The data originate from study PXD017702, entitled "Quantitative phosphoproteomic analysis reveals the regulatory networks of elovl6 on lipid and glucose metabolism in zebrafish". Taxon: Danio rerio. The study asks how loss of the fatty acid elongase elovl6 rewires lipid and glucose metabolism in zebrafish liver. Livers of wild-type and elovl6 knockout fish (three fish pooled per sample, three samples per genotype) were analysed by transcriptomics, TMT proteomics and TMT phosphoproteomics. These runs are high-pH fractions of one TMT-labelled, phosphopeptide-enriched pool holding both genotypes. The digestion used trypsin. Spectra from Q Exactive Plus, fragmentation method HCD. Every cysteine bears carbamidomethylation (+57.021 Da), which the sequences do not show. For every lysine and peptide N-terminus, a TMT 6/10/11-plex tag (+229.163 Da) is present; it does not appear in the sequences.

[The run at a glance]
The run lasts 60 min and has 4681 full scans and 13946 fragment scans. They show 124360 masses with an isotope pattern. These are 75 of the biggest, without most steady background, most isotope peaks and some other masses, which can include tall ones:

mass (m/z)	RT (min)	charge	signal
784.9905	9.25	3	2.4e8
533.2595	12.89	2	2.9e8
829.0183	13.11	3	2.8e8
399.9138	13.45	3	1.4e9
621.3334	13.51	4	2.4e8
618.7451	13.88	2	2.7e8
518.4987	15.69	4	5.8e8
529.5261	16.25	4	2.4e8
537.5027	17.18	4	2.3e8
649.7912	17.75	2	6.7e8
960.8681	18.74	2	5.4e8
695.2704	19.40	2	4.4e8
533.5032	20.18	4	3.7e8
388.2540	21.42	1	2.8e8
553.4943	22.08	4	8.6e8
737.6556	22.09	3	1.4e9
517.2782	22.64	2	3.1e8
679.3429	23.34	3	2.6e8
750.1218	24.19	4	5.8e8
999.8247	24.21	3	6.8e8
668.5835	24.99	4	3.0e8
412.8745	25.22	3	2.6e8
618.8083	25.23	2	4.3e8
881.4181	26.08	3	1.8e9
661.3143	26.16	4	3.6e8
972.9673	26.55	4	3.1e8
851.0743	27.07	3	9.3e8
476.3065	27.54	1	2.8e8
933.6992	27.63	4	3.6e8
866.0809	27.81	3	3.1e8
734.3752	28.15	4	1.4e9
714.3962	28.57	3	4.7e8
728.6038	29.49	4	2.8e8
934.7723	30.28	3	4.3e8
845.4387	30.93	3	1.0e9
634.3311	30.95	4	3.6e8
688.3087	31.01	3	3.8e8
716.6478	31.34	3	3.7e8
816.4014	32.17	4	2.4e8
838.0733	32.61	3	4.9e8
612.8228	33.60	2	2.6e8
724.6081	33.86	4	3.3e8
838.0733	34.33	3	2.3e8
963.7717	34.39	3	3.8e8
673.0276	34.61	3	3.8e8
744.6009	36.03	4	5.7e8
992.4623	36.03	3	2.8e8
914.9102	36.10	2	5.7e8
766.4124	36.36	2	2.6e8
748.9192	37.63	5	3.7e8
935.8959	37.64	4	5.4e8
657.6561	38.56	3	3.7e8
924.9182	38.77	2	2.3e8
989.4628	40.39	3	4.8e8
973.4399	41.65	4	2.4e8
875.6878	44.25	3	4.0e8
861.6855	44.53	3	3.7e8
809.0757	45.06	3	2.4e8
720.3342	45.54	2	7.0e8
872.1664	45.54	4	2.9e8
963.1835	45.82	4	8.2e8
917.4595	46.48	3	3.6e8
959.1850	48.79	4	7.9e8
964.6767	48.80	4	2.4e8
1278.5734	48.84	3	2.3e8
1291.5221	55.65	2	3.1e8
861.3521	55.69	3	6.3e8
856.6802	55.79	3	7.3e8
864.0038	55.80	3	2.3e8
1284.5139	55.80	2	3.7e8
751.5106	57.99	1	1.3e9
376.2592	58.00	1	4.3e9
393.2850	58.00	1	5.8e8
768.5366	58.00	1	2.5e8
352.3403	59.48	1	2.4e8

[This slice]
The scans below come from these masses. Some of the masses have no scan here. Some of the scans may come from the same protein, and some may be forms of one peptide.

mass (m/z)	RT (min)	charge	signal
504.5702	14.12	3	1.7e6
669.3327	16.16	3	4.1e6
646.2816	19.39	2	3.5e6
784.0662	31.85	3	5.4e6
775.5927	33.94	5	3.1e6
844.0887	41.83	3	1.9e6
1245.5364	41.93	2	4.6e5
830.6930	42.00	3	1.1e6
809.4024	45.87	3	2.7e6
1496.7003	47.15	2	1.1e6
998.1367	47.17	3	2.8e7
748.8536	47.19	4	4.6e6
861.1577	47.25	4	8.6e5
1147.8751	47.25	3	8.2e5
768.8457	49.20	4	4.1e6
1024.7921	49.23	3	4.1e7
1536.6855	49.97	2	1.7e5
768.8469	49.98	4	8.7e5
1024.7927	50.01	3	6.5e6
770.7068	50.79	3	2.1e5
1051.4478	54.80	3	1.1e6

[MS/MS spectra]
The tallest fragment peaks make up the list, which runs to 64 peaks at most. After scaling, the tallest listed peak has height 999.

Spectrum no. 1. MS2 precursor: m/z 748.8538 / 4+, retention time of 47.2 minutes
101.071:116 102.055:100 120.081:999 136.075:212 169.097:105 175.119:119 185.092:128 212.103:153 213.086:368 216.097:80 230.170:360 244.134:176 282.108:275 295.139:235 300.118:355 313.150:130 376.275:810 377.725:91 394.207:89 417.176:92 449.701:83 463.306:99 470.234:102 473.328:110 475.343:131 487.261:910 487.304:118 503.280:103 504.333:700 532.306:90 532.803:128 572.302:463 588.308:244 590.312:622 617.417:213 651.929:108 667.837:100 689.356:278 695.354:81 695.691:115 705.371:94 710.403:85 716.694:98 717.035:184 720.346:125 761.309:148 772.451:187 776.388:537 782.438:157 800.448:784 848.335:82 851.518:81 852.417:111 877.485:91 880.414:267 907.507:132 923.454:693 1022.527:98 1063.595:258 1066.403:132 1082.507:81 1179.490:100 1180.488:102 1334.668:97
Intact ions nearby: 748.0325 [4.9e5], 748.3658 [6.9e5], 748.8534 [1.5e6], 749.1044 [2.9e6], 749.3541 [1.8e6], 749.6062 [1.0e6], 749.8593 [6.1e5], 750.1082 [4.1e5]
Assignments: y1 +R = 175.12, y5 = 487.26, y5^2 = 244.13, y6 +T = 588.31, y7 +T = 689.36, y8 +S = 776.39, y9 +F = 923.45, y10 +V = 1022.53, y14 = 1334.67, y14^2 = 667.84, b2 +SW = 503.28, b3 +S = 590.31, b5 +PL = 800.45, y5-NH3 = 470.23, b3-H2O = 572.30, b5-H2O = 782.44, a5 = 772.45, internal SP = 185.09, internal PGG = 212.10, internal PD = 213.09, internal SQ = 216.10, internal TPGG = 313.15, Q immonium = 101.07, F immonium = 120.08, Y immonium = 136.08, intact tag = 230.17
Sequence: SWSPLPDS[+79.9663]YSQTPGGTVFSTTPGGTR, probability 35%; else SWSPLPDSYSQT[+79.9663]PGGTVFSTTPGGTR, probability 15%; else SWSPLPDSY[+79.9663]SQTPGGTVFSTTPGGTR, probability 10%; else SWSPLPDSYS[+79.9663]QTPGGTVFSTTPGGTR, probability 10%; else none of these, probability 30%

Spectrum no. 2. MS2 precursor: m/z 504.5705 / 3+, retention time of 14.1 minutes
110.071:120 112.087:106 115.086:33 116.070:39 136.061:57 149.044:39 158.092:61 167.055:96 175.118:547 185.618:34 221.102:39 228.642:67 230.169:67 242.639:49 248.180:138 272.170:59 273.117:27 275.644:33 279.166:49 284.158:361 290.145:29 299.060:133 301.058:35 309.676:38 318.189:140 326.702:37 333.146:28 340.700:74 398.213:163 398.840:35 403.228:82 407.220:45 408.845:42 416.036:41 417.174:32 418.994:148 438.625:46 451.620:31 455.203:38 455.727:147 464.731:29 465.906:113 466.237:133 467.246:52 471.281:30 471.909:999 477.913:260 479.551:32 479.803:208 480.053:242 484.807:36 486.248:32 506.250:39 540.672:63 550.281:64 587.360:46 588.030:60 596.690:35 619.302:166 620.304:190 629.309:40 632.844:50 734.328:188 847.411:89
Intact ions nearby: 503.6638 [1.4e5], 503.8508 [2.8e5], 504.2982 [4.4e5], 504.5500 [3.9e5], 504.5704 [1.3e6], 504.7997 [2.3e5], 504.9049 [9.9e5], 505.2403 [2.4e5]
Assignments: y1 +R = 175.12, y2 +D = 290.15, y5 +ISE = 619.30, y6 +D = 734.33, y1-NH3 = 158.09, y2-NH3 = 273.12, R-NH3 immonium = 112.09, intact tag = 230.17
Sequence: M[+15.9949]GVNMDISEDR, probability 20%; else MGVNM[+15.9949]DISEDR, probability 10%; else none of these, probability 70%

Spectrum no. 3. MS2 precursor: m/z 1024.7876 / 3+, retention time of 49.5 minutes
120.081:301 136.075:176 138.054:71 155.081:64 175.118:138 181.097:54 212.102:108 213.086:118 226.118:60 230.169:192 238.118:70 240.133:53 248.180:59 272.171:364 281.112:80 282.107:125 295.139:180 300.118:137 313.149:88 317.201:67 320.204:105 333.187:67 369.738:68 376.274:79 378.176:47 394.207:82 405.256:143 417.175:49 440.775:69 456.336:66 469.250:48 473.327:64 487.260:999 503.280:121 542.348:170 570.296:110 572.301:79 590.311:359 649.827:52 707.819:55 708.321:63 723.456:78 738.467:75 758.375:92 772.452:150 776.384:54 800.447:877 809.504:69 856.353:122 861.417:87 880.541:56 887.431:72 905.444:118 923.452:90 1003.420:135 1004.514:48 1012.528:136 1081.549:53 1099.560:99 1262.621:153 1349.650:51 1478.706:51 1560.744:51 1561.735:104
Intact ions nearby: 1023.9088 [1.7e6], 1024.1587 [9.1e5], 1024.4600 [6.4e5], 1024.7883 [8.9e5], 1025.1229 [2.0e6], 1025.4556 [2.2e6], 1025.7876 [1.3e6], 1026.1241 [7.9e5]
Assignments: y1 +R = 175.12, y3 +GT = 333.19, y5 +PG = 487.26, y8 +STT[+79.9663] = 856.35, y9 +F = 1003.42, y14^2 = 707.82, b1 +S = 317.20, b2 +W = 503.28, b3 +S = 590.31, b5 +PL = 800.45, b7 +PD = 1012.53, b8 +S = 1099.56, b9 +Y = 1262.62, b10 +S = 1349.65, y5-H2O = 469.25, y6-H3PO4 = 570.30, y8-H3PO4 = 758.38, y9-H3PO4 = 905.44, y10-H3PO4 = 1004.51, b3-H2O = 572.30, b8-H2O = 1081.55, b12-H3PO4 = 1560.74, a5 = 772.45, internal PG = 155.08, internal PGG = 212.10, internal PD = 213.09, internal PDS-H2O = 282.11, internal PDS = 300.12, internal PGGT = 313.15, F immonium = 120.08, Y immonium = 136.08, intact tag = 230.17, y14^2 M+1 = 708.32
Sequence: SWSPLPDSYSQT[+79.9663]PGGTVFSTT[+79.9663]PGGTR, probability 80%; else SWSPLPDSYSQTPGGT[+79.9663]VFSTT[+79.9663]PGGTR, probability 10%

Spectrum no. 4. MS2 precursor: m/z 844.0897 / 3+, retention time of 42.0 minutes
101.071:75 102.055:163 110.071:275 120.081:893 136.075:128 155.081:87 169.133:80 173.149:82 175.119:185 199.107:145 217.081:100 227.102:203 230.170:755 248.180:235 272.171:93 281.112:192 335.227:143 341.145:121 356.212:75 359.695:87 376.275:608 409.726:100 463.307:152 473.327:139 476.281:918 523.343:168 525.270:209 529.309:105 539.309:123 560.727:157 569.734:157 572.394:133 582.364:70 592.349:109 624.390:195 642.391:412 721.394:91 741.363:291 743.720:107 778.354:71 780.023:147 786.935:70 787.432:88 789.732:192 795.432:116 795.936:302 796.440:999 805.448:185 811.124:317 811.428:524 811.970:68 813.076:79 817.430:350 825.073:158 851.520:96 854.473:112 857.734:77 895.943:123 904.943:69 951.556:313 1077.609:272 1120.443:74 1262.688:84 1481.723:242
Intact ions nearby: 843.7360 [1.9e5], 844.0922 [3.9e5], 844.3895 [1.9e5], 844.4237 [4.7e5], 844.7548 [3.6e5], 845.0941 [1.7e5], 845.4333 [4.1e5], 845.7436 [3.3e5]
Assignments: y1 +R = 175.12, y5 = 529.31, y6 +I = 642.39, y8 +PD = 854.47, y13 = 1481.72, y13^2 = 741.36, b7^2 = 525.27, b7-H3PO4 = 951.56, b7-H3PO4^2 = 476.28, b14-H3PO4^2 = 895.94, p-H3PO4^3 = 811.43, intact tag = 230.17
Sequence: NS[+79.9663]PIARTPPCCLPDIPGVTR, probability 60%; else NSPIART[+79.9663]PPCCLPDIPGVTR, probability 15%; else none of these, probability 25%

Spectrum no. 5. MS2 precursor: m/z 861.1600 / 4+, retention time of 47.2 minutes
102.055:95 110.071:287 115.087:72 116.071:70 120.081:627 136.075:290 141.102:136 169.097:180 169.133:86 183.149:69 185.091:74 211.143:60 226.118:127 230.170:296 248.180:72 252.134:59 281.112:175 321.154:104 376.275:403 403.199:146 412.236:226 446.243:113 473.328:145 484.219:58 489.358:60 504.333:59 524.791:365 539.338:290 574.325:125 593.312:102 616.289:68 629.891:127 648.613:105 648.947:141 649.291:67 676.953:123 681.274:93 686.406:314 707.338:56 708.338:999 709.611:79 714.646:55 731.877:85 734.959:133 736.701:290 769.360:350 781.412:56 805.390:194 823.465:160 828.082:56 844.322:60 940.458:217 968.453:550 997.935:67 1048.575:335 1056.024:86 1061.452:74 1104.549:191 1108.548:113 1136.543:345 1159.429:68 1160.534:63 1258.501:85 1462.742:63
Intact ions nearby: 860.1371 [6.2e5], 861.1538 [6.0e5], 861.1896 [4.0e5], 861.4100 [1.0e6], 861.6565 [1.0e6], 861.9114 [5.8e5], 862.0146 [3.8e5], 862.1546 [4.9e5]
Assignments: y1 +K = 376.28, y2 +Y = 539.34, y3 +F = 686.41, y4 +H = 823.47, y4^2 = 412.24, y6 +PQ = 1048.58, y6^2 = 524.79, y7^2 +V = 574.33, y10 +GEE = 1462.74, y10^2 = 731.88, y11^2 +V = 781.41, y17^3 = 769.36, b2 +SE = 446.24, b3 +F = 593.31, b4 +D = 708.34, b5 +P = 805.39, b6 +Y = 968.45, b8 +PA = 1136.54, y16-H3PO4^2 = 1056.02, y17-H3PO4^2 = 1104.55, a6 = 940.46, a8 = 1108.55, internal PA-CO = 141.10, internal PA = 169.10, internal PQ = 226.12, internal PPG = 252.13, E immonium = 102.06, H immonium = 110.07, F immonium = 120.08, Y immonium = 136.08, intact tag = 230.17
Sequence: SEFDPYPAPPGS[+79.9663]YYVGEEVPQHFYK, probability 98%

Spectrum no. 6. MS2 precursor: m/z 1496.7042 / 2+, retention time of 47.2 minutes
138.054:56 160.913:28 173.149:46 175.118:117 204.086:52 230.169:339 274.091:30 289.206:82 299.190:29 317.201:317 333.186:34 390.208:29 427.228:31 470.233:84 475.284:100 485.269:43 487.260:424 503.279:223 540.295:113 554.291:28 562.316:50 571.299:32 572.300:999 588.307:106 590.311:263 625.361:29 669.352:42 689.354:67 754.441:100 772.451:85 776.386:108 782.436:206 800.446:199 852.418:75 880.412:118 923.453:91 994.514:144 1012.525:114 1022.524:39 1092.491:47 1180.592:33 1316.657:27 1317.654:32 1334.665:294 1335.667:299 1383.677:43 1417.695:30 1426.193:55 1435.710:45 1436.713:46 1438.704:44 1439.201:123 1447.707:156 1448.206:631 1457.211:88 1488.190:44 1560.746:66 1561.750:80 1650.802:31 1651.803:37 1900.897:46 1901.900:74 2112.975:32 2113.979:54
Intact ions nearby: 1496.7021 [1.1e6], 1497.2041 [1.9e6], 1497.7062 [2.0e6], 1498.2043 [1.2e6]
Assignments: y1 +R = 175.12, y3 +GT = 333.19, y4 +G = 390.21, y5 +P = 487.26, y6 +T = 588.31, y7 +T = 689.35, y8 +S = 776.39, y9 +F = 923.45, y10 +V = 1022.52, y12 +GT = 1180.59, y14 +PG = 1334.67, y15 +T = 1435.71, y17 +SQ = 1650.80, y19 +SY = 1900.90, y21 +PD = 2112.98, b1 +S = 317.20, b2 +W = 503.28, b5 +S[+79.9663]PL = 880.41, b7 +PD = 1092.49, y5-NH3 = 470.23, y14-H2O = 1316.66, y15-H2O = 1417.70, b2-H2O = 485.27, b3-H3PO4 = 572.30, b4-H3PO4 = 669.35, b5-H3PO4 = 782.44, b7-H3PO4 = 994.51, b12-H3PO4 = 1560.75, a1 = 289.21, a2 = 475.28, a5 = 852.42, p-H3PO4^2 = 1447.71, p-NH3^2 = 1488.19, intact tag = 230.17, y14-H2O M+1 = 1317.65, y14 M+1 = 1335.67, y15 M+1 = 1436.71, b12-H3PO4 M+1 = 1561.75, y17 M+1 = 1651.80, y19 M+1 = 1901.90, y21 M+1 = 2113.98
Sequence: SWS[+79.9663]PLPDSYSQTPGGTVFSTTPGGTR, probability 98%

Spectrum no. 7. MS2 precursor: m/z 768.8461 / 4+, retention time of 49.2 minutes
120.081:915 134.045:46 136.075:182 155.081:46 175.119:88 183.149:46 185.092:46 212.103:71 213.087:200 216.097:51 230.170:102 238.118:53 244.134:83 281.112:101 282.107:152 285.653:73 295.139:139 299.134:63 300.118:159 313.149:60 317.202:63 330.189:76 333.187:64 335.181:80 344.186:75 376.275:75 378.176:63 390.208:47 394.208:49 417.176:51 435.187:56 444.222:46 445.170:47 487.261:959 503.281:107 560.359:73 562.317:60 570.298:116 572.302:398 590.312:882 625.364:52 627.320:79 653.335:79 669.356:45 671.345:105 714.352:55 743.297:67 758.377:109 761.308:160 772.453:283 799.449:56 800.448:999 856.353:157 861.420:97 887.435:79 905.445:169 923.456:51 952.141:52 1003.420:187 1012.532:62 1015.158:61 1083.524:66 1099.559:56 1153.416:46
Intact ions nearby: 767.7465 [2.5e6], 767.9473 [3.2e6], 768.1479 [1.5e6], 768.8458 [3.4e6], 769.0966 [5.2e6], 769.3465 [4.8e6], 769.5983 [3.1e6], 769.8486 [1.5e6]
Assignments: y1 +R = 175.12, y3 +GT = 333.19, y4 +G = 390.21, y5 +P = 487.26, y5^2 = 244.13, y8 +STT[+79.9663] = 856.35, y9 +F = 1003.42, b1 +S = 317.20, b2 +W = 503.28, b3 +S = 590.31, b5 +PL = 800.45, b7 +PD = 1012.53, b8 +S = 1099.56, y6-H3PO4 = 570.30, y6-H3PO4^2 = 285.65, y7-H3PO4 = 671.35, y8-H3PO4 = 758.38, y9-H3PO4 = 905.45, b3-H2O = 572.30, b4-H2O = 669.36, a3 = 562.32, a5 = 772.45, internal PG = 155.08, internal SP = 185.09, internal PGG = 212.10, internal PD = 213.09, internal SQ = 216.10, internal PDS-H2O = 282.11, internal PDS = 300.12, internal PGGT = 313.15, F immonium = 120.08, Y immonium = 136.08, intact tag = 230.17
Sequence: SWSPLPDSYSQT[+79.9663]PGGTVFSTT[+79.9663]PGGTR, probability 45%; else SWSPLPDSYS[+79.9663]QTPGGTVFSTT[+79.9663]PGGTR, probability 25%; else SWSPLPDSYSQTPGGT[+79.9663]VFSTT[+79.9663]PGGTR, probability 20%; else SWSPLPDSY[+79.9663]SQTPGGTVFSTT[+79.9663]PGGTR, probability 10%

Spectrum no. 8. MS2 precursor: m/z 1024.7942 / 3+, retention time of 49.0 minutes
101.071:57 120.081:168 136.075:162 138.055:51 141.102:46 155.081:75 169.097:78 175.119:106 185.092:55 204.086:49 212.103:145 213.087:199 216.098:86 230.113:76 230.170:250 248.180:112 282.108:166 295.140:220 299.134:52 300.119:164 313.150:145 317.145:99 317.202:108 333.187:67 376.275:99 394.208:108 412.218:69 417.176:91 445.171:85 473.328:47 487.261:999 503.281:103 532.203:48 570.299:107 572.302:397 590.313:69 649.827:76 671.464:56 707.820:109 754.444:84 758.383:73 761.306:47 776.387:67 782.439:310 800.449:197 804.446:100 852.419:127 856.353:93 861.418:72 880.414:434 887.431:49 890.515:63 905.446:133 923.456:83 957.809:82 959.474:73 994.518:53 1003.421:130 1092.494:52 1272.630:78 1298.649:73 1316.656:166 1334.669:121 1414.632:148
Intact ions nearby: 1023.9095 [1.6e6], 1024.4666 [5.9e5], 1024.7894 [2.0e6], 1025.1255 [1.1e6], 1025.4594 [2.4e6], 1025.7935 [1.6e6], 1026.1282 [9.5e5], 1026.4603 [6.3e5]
Against scan 6, this peptide measures about 79.97 Da heavier. The peaks in common include that scan's b1, b2, b5, b7, y1, y3 and y5. Shifted by that mass: scan 6's y8 to 856.35, y9 to 1003.42, y14 to 1414.63.
Assignments: y1 +R = 175.12, y3 +GT = 333.19, y5 +PG = 487.26, y8 +STT[+79.9663] = 856.35, y9 +F = 1003.42, y14 = 1414.63, y14^2 = 707.82, b1 +S = 317.20, b2 +W = 503.28, b5 +S[+79.9663]PL = 880.41, b7 +PD = 1092.49, y6-H3PO4 = 570.30, y8-H3PO4 = 758.38, y9-H3PO4 = 905.45, y14-H3PO4 = 1316.66, b3-H3PO4 = 572.30, b5-H3PO4 = 782.44, b7-H3PO4 = 994.52, a5 = 852.42, internal PG = 155.08, internal PD-CO = 185.09, internal PGG = 212.10, internal PD = 213.09, internal SQ = 216.10, internal QT = 230.11, internal PDS-H2O = 282.11, internal SQT-H2O = 299.13, internal PDS = 300.12, internal TPGG = 313.15, internal SQT = 317.15, internal PGGTV = 412.22, Q immonium = 101.07, F immonium = 120.08, Y immonium = 136.08, intact tag = 230.17
Sequence: SWS[+79.9663]PLPDSYSQTPGGTVFSTT[+79.9663]PGGTR, probability 85%; else none of these, probability 15%

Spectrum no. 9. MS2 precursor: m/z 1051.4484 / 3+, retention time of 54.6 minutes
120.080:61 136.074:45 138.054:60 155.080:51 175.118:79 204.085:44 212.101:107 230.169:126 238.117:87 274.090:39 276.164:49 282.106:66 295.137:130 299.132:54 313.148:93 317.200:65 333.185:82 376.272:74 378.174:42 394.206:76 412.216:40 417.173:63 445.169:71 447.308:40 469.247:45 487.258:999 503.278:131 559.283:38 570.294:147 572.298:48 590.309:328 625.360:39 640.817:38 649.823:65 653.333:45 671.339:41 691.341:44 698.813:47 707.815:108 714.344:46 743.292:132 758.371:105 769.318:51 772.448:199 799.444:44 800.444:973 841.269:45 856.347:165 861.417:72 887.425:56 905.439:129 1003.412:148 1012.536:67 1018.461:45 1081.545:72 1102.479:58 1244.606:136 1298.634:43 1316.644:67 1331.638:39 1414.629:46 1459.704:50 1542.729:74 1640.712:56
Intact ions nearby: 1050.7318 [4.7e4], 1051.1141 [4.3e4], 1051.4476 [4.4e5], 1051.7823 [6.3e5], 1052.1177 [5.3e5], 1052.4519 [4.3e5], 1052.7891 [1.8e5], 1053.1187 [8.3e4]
Relative to scan 8, the neutral mass is about 79.96 Da heavier. Shared peaks include scan 8's b2, y1, y3, y5, y8, y9, y14 and y14^2.
Assignments: y1 +R = 175.12, y2 +T = 276.16, y3 +G = 333.19, y5 +PG = 487.26, y7 +TT[+79.9663] = 769.32, y8 +S = 856.35, y9 +F = 1003.41, y10 +V = 1102.48, y14 = 1414.63, y14^2 = 707.82, b1 +S = 317.20, b2 +W = 503.28, b3 +S = 590.31, b5 +PL = 800.44, y5-H2O = 469.25, y6-H3PO4 = 570.29, y7-H3PO4 = 671.34, y8-H3PO4 = 758.37, y9-H3PO4 = 905.44, y14-H3PO4 = 1316.64, y14-H2O^2 = 698.81, b3-H2O = 572.30, b8-H3PO4 = 1081.55, b9-H3PO4 = 1244.61, b10-H3PO4 = 1331.64, b11-H3PO4 = 1459.70, b12-H3PO4 = 1640.71, a5 = 772.45, internal PG = 155.08, internal PGG = 212.10, internal PGGT = 313.15, internal PGGTV = 412.22, internal PGGTVF = 559.28, F immonium = 120.08, Y immonium = 136.07, intact tag = 230.17
Sequence: SWSPLPDS[+79.9663]YSQT[+79.9663]PGGTVFSTT[+79.9663]PGGTR, probability 80%; else SWSPLPDSYS[+79.9663]QT[+79.9663]PGGTVFSTT[+79.9663]PGGTR, probability 15%

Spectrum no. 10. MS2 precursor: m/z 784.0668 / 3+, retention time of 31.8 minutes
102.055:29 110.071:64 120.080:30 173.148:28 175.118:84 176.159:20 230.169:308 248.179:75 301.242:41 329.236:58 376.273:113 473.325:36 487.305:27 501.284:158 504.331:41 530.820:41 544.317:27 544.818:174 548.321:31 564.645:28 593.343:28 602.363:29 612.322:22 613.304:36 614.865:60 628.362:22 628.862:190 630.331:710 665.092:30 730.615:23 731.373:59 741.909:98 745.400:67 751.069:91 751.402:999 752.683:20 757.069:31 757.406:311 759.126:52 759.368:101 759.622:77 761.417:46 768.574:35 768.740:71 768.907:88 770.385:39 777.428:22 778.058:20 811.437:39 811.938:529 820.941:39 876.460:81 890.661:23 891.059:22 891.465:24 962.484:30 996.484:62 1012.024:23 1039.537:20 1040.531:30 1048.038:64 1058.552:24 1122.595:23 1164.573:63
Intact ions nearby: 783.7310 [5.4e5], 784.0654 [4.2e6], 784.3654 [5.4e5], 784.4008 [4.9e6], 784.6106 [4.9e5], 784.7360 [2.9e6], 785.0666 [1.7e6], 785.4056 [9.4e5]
Assignments: y1 +R = 175.12, y5 = 630.33, b1 +V = 329.24, b3 +GD = 501.28, b5 +TE = 731.37, b6^2 +K = 544.82, b7^2 +P = 593.34, b8^2 +A = 628.86, b10^2 +PE = 741.91, b11^2 +A = 777.43, y5-NH3 = 613.30, y7-H3PO4 = 770.39, y9-H3PO4 = 996.48, y11-H3PO4 = 1164.57, y12-H3PO4^2 = 761.42, y14-H3PO4^2 = 876.46, y16-H3PO4^2 = 962.48, b11-NH3^2 = 768.91, b12-H3PO4^2 = 811.94, b16-H3PO4^2 = 1039.54, a1 = 301.24, p-H3PO4^3 = 751.40, p-H2O^3 = 778.06, internal EK = 487.31, E immonium = 102.06, F immonium = 120.08, intact tag = 230.17
Sequence: VGDTEKPAPEAS[+79.9663]PPNFR, probability 99%

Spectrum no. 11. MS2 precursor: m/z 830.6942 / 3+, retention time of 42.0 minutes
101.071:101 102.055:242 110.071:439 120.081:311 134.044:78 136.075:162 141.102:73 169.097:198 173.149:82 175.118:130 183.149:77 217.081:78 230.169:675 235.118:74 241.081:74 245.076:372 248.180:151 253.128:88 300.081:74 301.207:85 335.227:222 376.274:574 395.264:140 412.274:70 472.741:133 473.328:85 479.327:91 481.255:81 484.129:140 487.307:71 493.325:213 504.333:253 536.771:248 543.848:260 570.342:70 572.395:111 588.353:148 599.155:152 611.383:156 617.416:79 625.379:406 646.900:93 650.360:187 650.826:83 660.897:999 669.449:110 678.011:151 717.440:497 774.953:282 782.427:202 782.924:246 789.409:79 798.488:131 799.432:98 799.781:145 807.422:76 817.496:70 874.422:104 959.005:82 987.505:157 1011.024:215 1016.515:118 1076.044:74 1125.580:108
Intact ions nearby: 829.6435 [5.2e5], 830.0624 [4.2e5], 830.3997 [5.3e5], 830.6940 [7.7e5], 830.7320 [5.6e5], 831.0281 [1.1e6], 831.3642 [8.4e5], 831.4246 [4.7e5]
Assignments: y1 +D = 134.04, b3^2 +TTK = 395.26, b5^2 +PV = 493.33, b6^2 +T = 543.85, b7^2 +Y = 625.38, b8^2 +A = 660.90, b9^2 +L = 717.44, b10^2 +D = 774.95, y2-H2O = 245.08, E immonium = 102.06, Y immonium = 136.08, intact tag = 230.17
Sequence: TTKPVTYALDS[+79.9663]DS[+79.9663]DDED, probability 99%

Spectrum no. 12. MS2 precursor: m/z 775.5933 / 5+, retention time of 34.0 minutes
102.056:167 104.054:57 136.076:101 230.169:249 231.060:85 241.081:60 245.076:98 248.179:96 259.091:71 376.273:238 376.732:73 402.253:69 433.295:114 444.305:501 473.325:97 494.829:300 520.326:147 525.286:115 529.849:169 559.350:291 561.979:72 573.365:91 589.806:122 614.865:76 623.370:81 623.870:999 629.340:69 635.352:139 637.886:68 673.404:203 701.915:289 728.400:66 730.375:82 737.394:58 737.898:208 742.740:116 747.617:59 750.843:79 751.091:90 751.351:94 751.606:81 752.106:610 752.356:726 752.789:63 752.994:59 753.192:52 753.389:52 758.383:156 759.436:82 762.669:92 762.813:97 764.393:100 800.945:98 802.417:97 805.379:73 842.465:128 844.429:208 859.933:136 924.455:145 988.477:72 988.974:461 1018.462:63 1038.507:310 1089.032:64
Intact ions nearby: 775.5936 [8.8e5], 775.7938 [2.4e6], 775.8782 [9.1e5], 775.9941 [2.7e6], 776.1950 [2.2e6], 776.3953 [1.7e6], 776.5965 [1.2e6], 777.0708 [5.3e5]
Assignments: y1 +K = 376.27, y4^2 +PGK = 444.31, y5^2 +T = 494.83, y6^2 +E = 559.35, y7^2 +E = 623.87, y8^2 +V = 673.40, y9^2 +G = 701.92, b4 = 629.34, b5 +E = 758.38, b7 +ME = 1018.46, b9^2 +VK = 737.90, b10^2 +E = 802.42, b11^2 +D = 859.93, b12^2 +E = 924.46, b13^2 +E = 988.97, b14^2 +V = 1038.51, b15^2 +T = 1089.03, y7-H2O^2 = 614.87, internal EE-H2O = 241.08, internal ED = 245.08, internal EE = 259.09, E immonium = 102.06, M immonium = 104.05, intact tag = 230.17
Sequence: QAAEEMEVKEDEEVTT[+79.9663]NGVEETPGKK, probability 75%; else QAAEEMEVKEDEEVT[+79.9663]TNGVEETPGKK, probability 25%

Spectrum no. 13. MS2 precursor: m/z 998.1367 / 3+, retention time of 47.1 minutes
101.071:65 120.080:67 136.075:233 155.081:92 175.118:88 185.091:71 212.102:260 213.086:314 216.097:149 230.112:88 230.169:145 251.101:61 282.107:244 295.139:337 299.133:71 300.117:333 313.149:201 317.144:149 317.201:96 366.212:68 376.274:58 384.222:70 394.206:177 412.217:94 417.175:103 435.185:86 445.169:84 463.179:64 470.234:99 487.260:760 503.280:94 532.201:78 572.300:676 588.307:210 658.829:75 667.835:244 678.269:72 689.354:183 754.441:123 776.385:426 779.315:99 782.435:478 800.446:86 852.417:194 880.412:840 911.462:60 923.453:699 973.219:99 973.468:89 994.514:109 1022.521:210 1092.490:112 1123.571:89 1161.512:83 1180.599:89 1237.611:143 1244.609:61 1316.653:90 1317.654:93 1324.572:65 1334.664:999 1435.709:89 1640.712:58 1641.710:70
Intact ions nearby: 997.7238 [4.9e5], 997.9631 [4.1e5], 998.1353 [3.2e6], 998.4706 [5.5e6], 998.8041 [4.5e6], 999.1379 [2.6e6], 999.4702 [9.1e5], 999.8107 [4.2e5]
Same neutral mass as scan 6, in a different charge state and at about the same time. Recurring here: that scan's y6, y7, y8, y9, y10, y12, y14 and y15.
Assignments: y1 +R = 175.12, y5 = 487.26, y6 +T = 588.31, y7 +T = 689.35, y8 +S = 776.39, y9 +F = 923.45, y10 +V = 1022.52, y11 +T = 1123.57, y12 +G = 1180.60, y13 +G = 1237.61, y14 +P = 1334.66, y14^2 = 667.84, y15 +T = 1435.71, b1 +S = 317.20, b2 +W = 503.28, b5 +S[+79.9663]PL = 880.41, b7 +PD = 1092.49, y5-NH3 = 470.23, y14-H2O = 1316.65, y14-H2O^2 = 658.83, b3-H3PO4 = 572.30, b5-H3PO4 = 782.44, b7-H3PO4 = 994.51, b8-H2O = 1161.51, b9-H3PO4 = 1244.61, b9-H2O = 1324.57, b12-H2O = 1640.71, a5 = 852.42, internal PG = 155.08, internal PD-CO = 185.09, internal PGG = 212.10, internal PD = 213.09, internal SQ = 216.10, internal QT = 230.11, internal SY = 251.10, internal PDS-H2O = 282.11, internal SQT-H2O = 299.13, internal PDS = 300.12, internal TPGG = 313.15, internal SQT = 317.14, internal PGGTV = 412.22, internal PDSY = 463.18, internal PDSYSQ = 678.27, Q immonium = 101.07, F immonium = 120.08, Y immonium = 136.08, intact tag = 230.17, y14-H2O M+1 = 1317.65, b12-H2O M+1 = 1641.71
Sequence: SWS[+79.9663]PLPDSYSQTPGGTVFSTTPGGTR, probability 99%

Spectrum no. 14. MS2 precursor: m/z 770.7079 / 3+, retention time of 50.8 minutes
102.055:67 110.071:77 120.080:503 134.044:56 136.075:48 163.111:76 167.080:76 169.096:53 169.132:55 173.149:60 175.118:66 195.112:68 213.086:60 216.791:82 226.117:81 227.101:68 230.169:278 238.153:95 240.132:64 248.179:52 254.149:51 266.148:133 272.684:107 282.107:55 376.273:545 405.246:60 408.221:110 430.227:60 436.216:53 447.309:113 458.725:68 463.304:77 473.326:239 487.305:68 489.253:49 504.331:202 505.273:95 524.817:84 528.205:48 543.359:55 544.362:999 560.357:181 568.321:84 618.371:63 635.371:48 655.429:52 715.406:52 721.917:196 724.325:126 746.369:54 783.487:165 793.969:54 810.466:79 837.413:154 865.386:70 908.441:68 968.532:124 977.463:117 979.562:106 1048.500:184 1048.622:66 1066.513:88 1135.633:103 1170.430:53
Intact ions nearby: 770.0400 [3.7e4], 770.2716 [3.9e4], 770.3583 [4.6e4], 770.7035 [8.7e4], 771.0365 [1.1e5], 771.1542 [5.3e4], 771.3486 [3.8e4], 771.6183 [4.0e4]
Assignments: y1 +K = 376.27, y2 +A = 447.31, y3 +P = 544.36, y3^2 = 272.68, b2 +MS[+79.9663] = 528.21, b4 +PV = 724.33, b5 +L = 837.41, b6 +A = 908.44, b8 +SA = 1066.51, y6-H3PO4 = 783.49, b2-H3PO4 = 430.23, b6-H3PO4 = 810.47, b7-H2O = 977.46, b8-H3PO4 = 968.53, b8-H2O = 1048.50, intact tag = 230.17
Sequence: MS[+79.9663]PVLASAPS[+79.9663]VGS[+79.9663]IPAK, probability 90%; else MS[+79.9663]PVLAS[+79.9663]APSVGS[+79.9663]IPAK, probability 5%

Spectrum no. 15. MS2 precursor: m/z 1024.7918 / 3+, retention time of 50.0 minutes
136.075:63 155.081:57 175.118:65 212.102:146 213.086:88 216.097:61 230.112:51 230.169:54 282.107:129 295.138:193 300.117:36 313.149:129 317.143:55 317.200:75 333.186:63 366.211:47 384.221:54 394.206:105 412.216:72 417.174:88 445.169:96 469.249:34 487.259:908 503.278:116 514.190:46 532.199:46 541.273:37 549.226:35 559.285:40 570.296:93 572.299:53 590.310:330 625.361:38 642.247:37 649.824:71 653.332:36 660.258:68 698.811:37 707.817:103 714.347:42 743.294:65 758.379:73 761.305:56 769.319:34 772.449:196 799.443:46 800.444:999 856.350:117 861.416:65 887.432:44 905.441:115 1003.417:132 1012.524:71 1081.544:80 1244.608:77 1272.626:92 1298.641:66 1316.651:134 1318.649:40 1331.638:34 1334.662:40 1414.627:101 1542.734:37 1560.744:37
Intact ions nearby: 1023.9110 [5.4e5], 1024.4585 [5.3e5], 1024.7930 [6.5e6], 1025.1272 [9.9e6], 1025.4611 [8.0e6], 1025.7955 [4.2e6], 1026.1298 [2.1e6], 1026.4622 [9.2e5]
The same precursor as scan 8. A modification may sit on another residue here, which would move the fragments between the two sites. Recurring here: scan 8's b2, y1, y3, y5, y8, y9, y14 and y14^2.
Assignments: y1 +R = 175.12, y3 +GT = 333.19, y5 +PG = 487.26, y7 +TT[+79.9663] = 769.32, y8 +S = 856.35, y9 +F = 1003.42, y14 = 1414.63, y14^2 = 707.82, b1 +S = 317.20, b2 +W = 503.28, b3 +S = 590.31, b5 +PL = 800.44, b7 +PD = 1012.52, y5-H2O = 469.25, y6-H3PO4 = 570.30, y8-H3PO4 = 758.38, y9-H3PO4 = 905.44, y14-H3PO4 = 1316.65, y14-H2O^2 = 698.81, b3-H2O = 572.30, b8-H3PO4 = 1081.54, b9-H3PO4 = 1244.61, b10-H3PO4 = 1331.64, b12-H3PO4 = 1560.74, a5 = 772.45, internal PG = 155.08, internal PGG = 212.10, internal PD = 213.09, internal SQ = 216.10, internal QT = 230.11, internal TPGG = 313.15, internal SQT = 317.14, internal PGGTV = 412.22, internal PGGTVF = 559.29, Y immonium = 136.08, intact tag = 230.17
Sequence: SWSPLPDS[+79.9663]YSQTPGGTVFSTT[+79.9663]PGGTR, probability 85%; else SWSPLPDSYSQT[+79.9663]PGGTVFSTT[+79.9663]PGGTR, probability 5%

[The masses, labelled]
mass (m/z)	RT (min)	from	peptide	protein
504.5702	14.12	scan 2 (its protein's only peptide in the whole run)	M[+15.9949]GVNMDISEDR (only a guess)	pcdh2ab2, if the peptide is right (rests on one peptide)
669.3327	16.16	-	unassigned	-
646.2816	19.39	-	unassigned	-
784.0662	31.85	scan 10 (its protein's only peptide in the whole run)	VGDTEKPAPEAS[+79.9663]PPNFR	DKEY-226M8.1 (rests on one peptide)
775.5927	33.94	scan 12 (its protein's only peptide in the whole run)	QAAEEMEVKEDEEVTT[+79.9663]NGVEETPGKK (site uncertain)	nop56 (rests on one peptide)
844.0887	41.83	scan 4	NS[+79.9663]PIARTPPCCLPDIPGVTR (uncertain)	eif4ebp3, if the peptide is right
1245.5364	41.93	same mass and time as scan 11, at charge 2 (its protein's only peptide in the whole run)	TTKPVTYALDS[+79.9663]DS[+79.9663]DDED	top2a (rests on one peptide)
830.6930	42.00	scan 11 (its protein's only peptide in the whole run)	TTKPVTYALDS[+79.9663]DS[+79.9663]DDED	top2a (rests on one peptide)
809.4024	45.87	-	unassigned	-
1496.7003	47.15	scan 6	SWS[+79.9663]PLPDSYSQTPGGTVFSTTPGGTR	eif4ebp3
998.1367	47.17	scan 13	SWS[+79.9663]PLPDSYSQTPGGTVFSTTPGGTR	eif4ebp3
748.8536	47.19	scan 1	SWSPLPDS[+79.9663]YSQTPGGTVFSTTPGGTR (only a guess)	eif4ebp3, if the peptide is right
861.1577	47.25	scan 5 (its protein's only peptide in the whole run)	SEFDPYPAPPGS[+79.9663]YYVGEEVPQHFYK	si:ch73-61d6.3 (rests on one peptide)
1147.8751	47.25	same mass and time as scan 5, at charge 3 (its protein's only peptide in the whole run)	SEFDPYPAPPGS[+79.9663]YYVGEEVPQHFYK	si:ch73-61d6.3 (rests on one peptide)
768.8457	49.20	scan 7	SWSPLPDSYSQT[+79.9663]PGGTVFSTT[+79.9663]PGGTR (site uncertain)	eif4ebp3
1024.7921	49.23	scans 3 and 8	SWS[+79.9663]PLPDSYSQTPGGTVFSTT[+79.9663]PGGTR	eif4ebp3
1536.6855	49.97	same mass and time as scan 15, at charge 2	SWSPLPDS[+79.9663]YSQTPGGTVFSTT[+79.9663]PGGTR (site uncertain)	eif4ebp3
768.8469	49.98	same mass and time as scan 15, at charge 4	SWSPLPDS[+79.9663]YSQTPGGTVFSTT[+79.9663]PGGTR (site uncertain)	eif4ebp3
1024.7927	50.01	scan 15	SWSPLPDS[+79.9663]YSQTPGGTVFSTT[+79.9663]PGGTR (site uncertain)	eif4ebp3
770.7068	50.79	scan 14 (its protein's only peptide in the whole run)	MS[+79.9663]PVLASAPS[+79.9663]VGS[+79.9663]IPAK (site uncertain)	si:ch73-61d6.3 (rests on one peptide)
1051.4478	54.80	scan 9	SWSPLPDS[+79.9663]YSQT[+79.9663]PGGTVFSTT[+79.9663]PGGTR (site uncertain)	eif4ebp3

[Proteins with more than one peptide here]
- Scans 5 and 14: 2 peptides of Occludin (si:ch73-61d6.3, A0A8M1PUX9). These scans cover residues 31-55 and 326-342 of its 532 residues.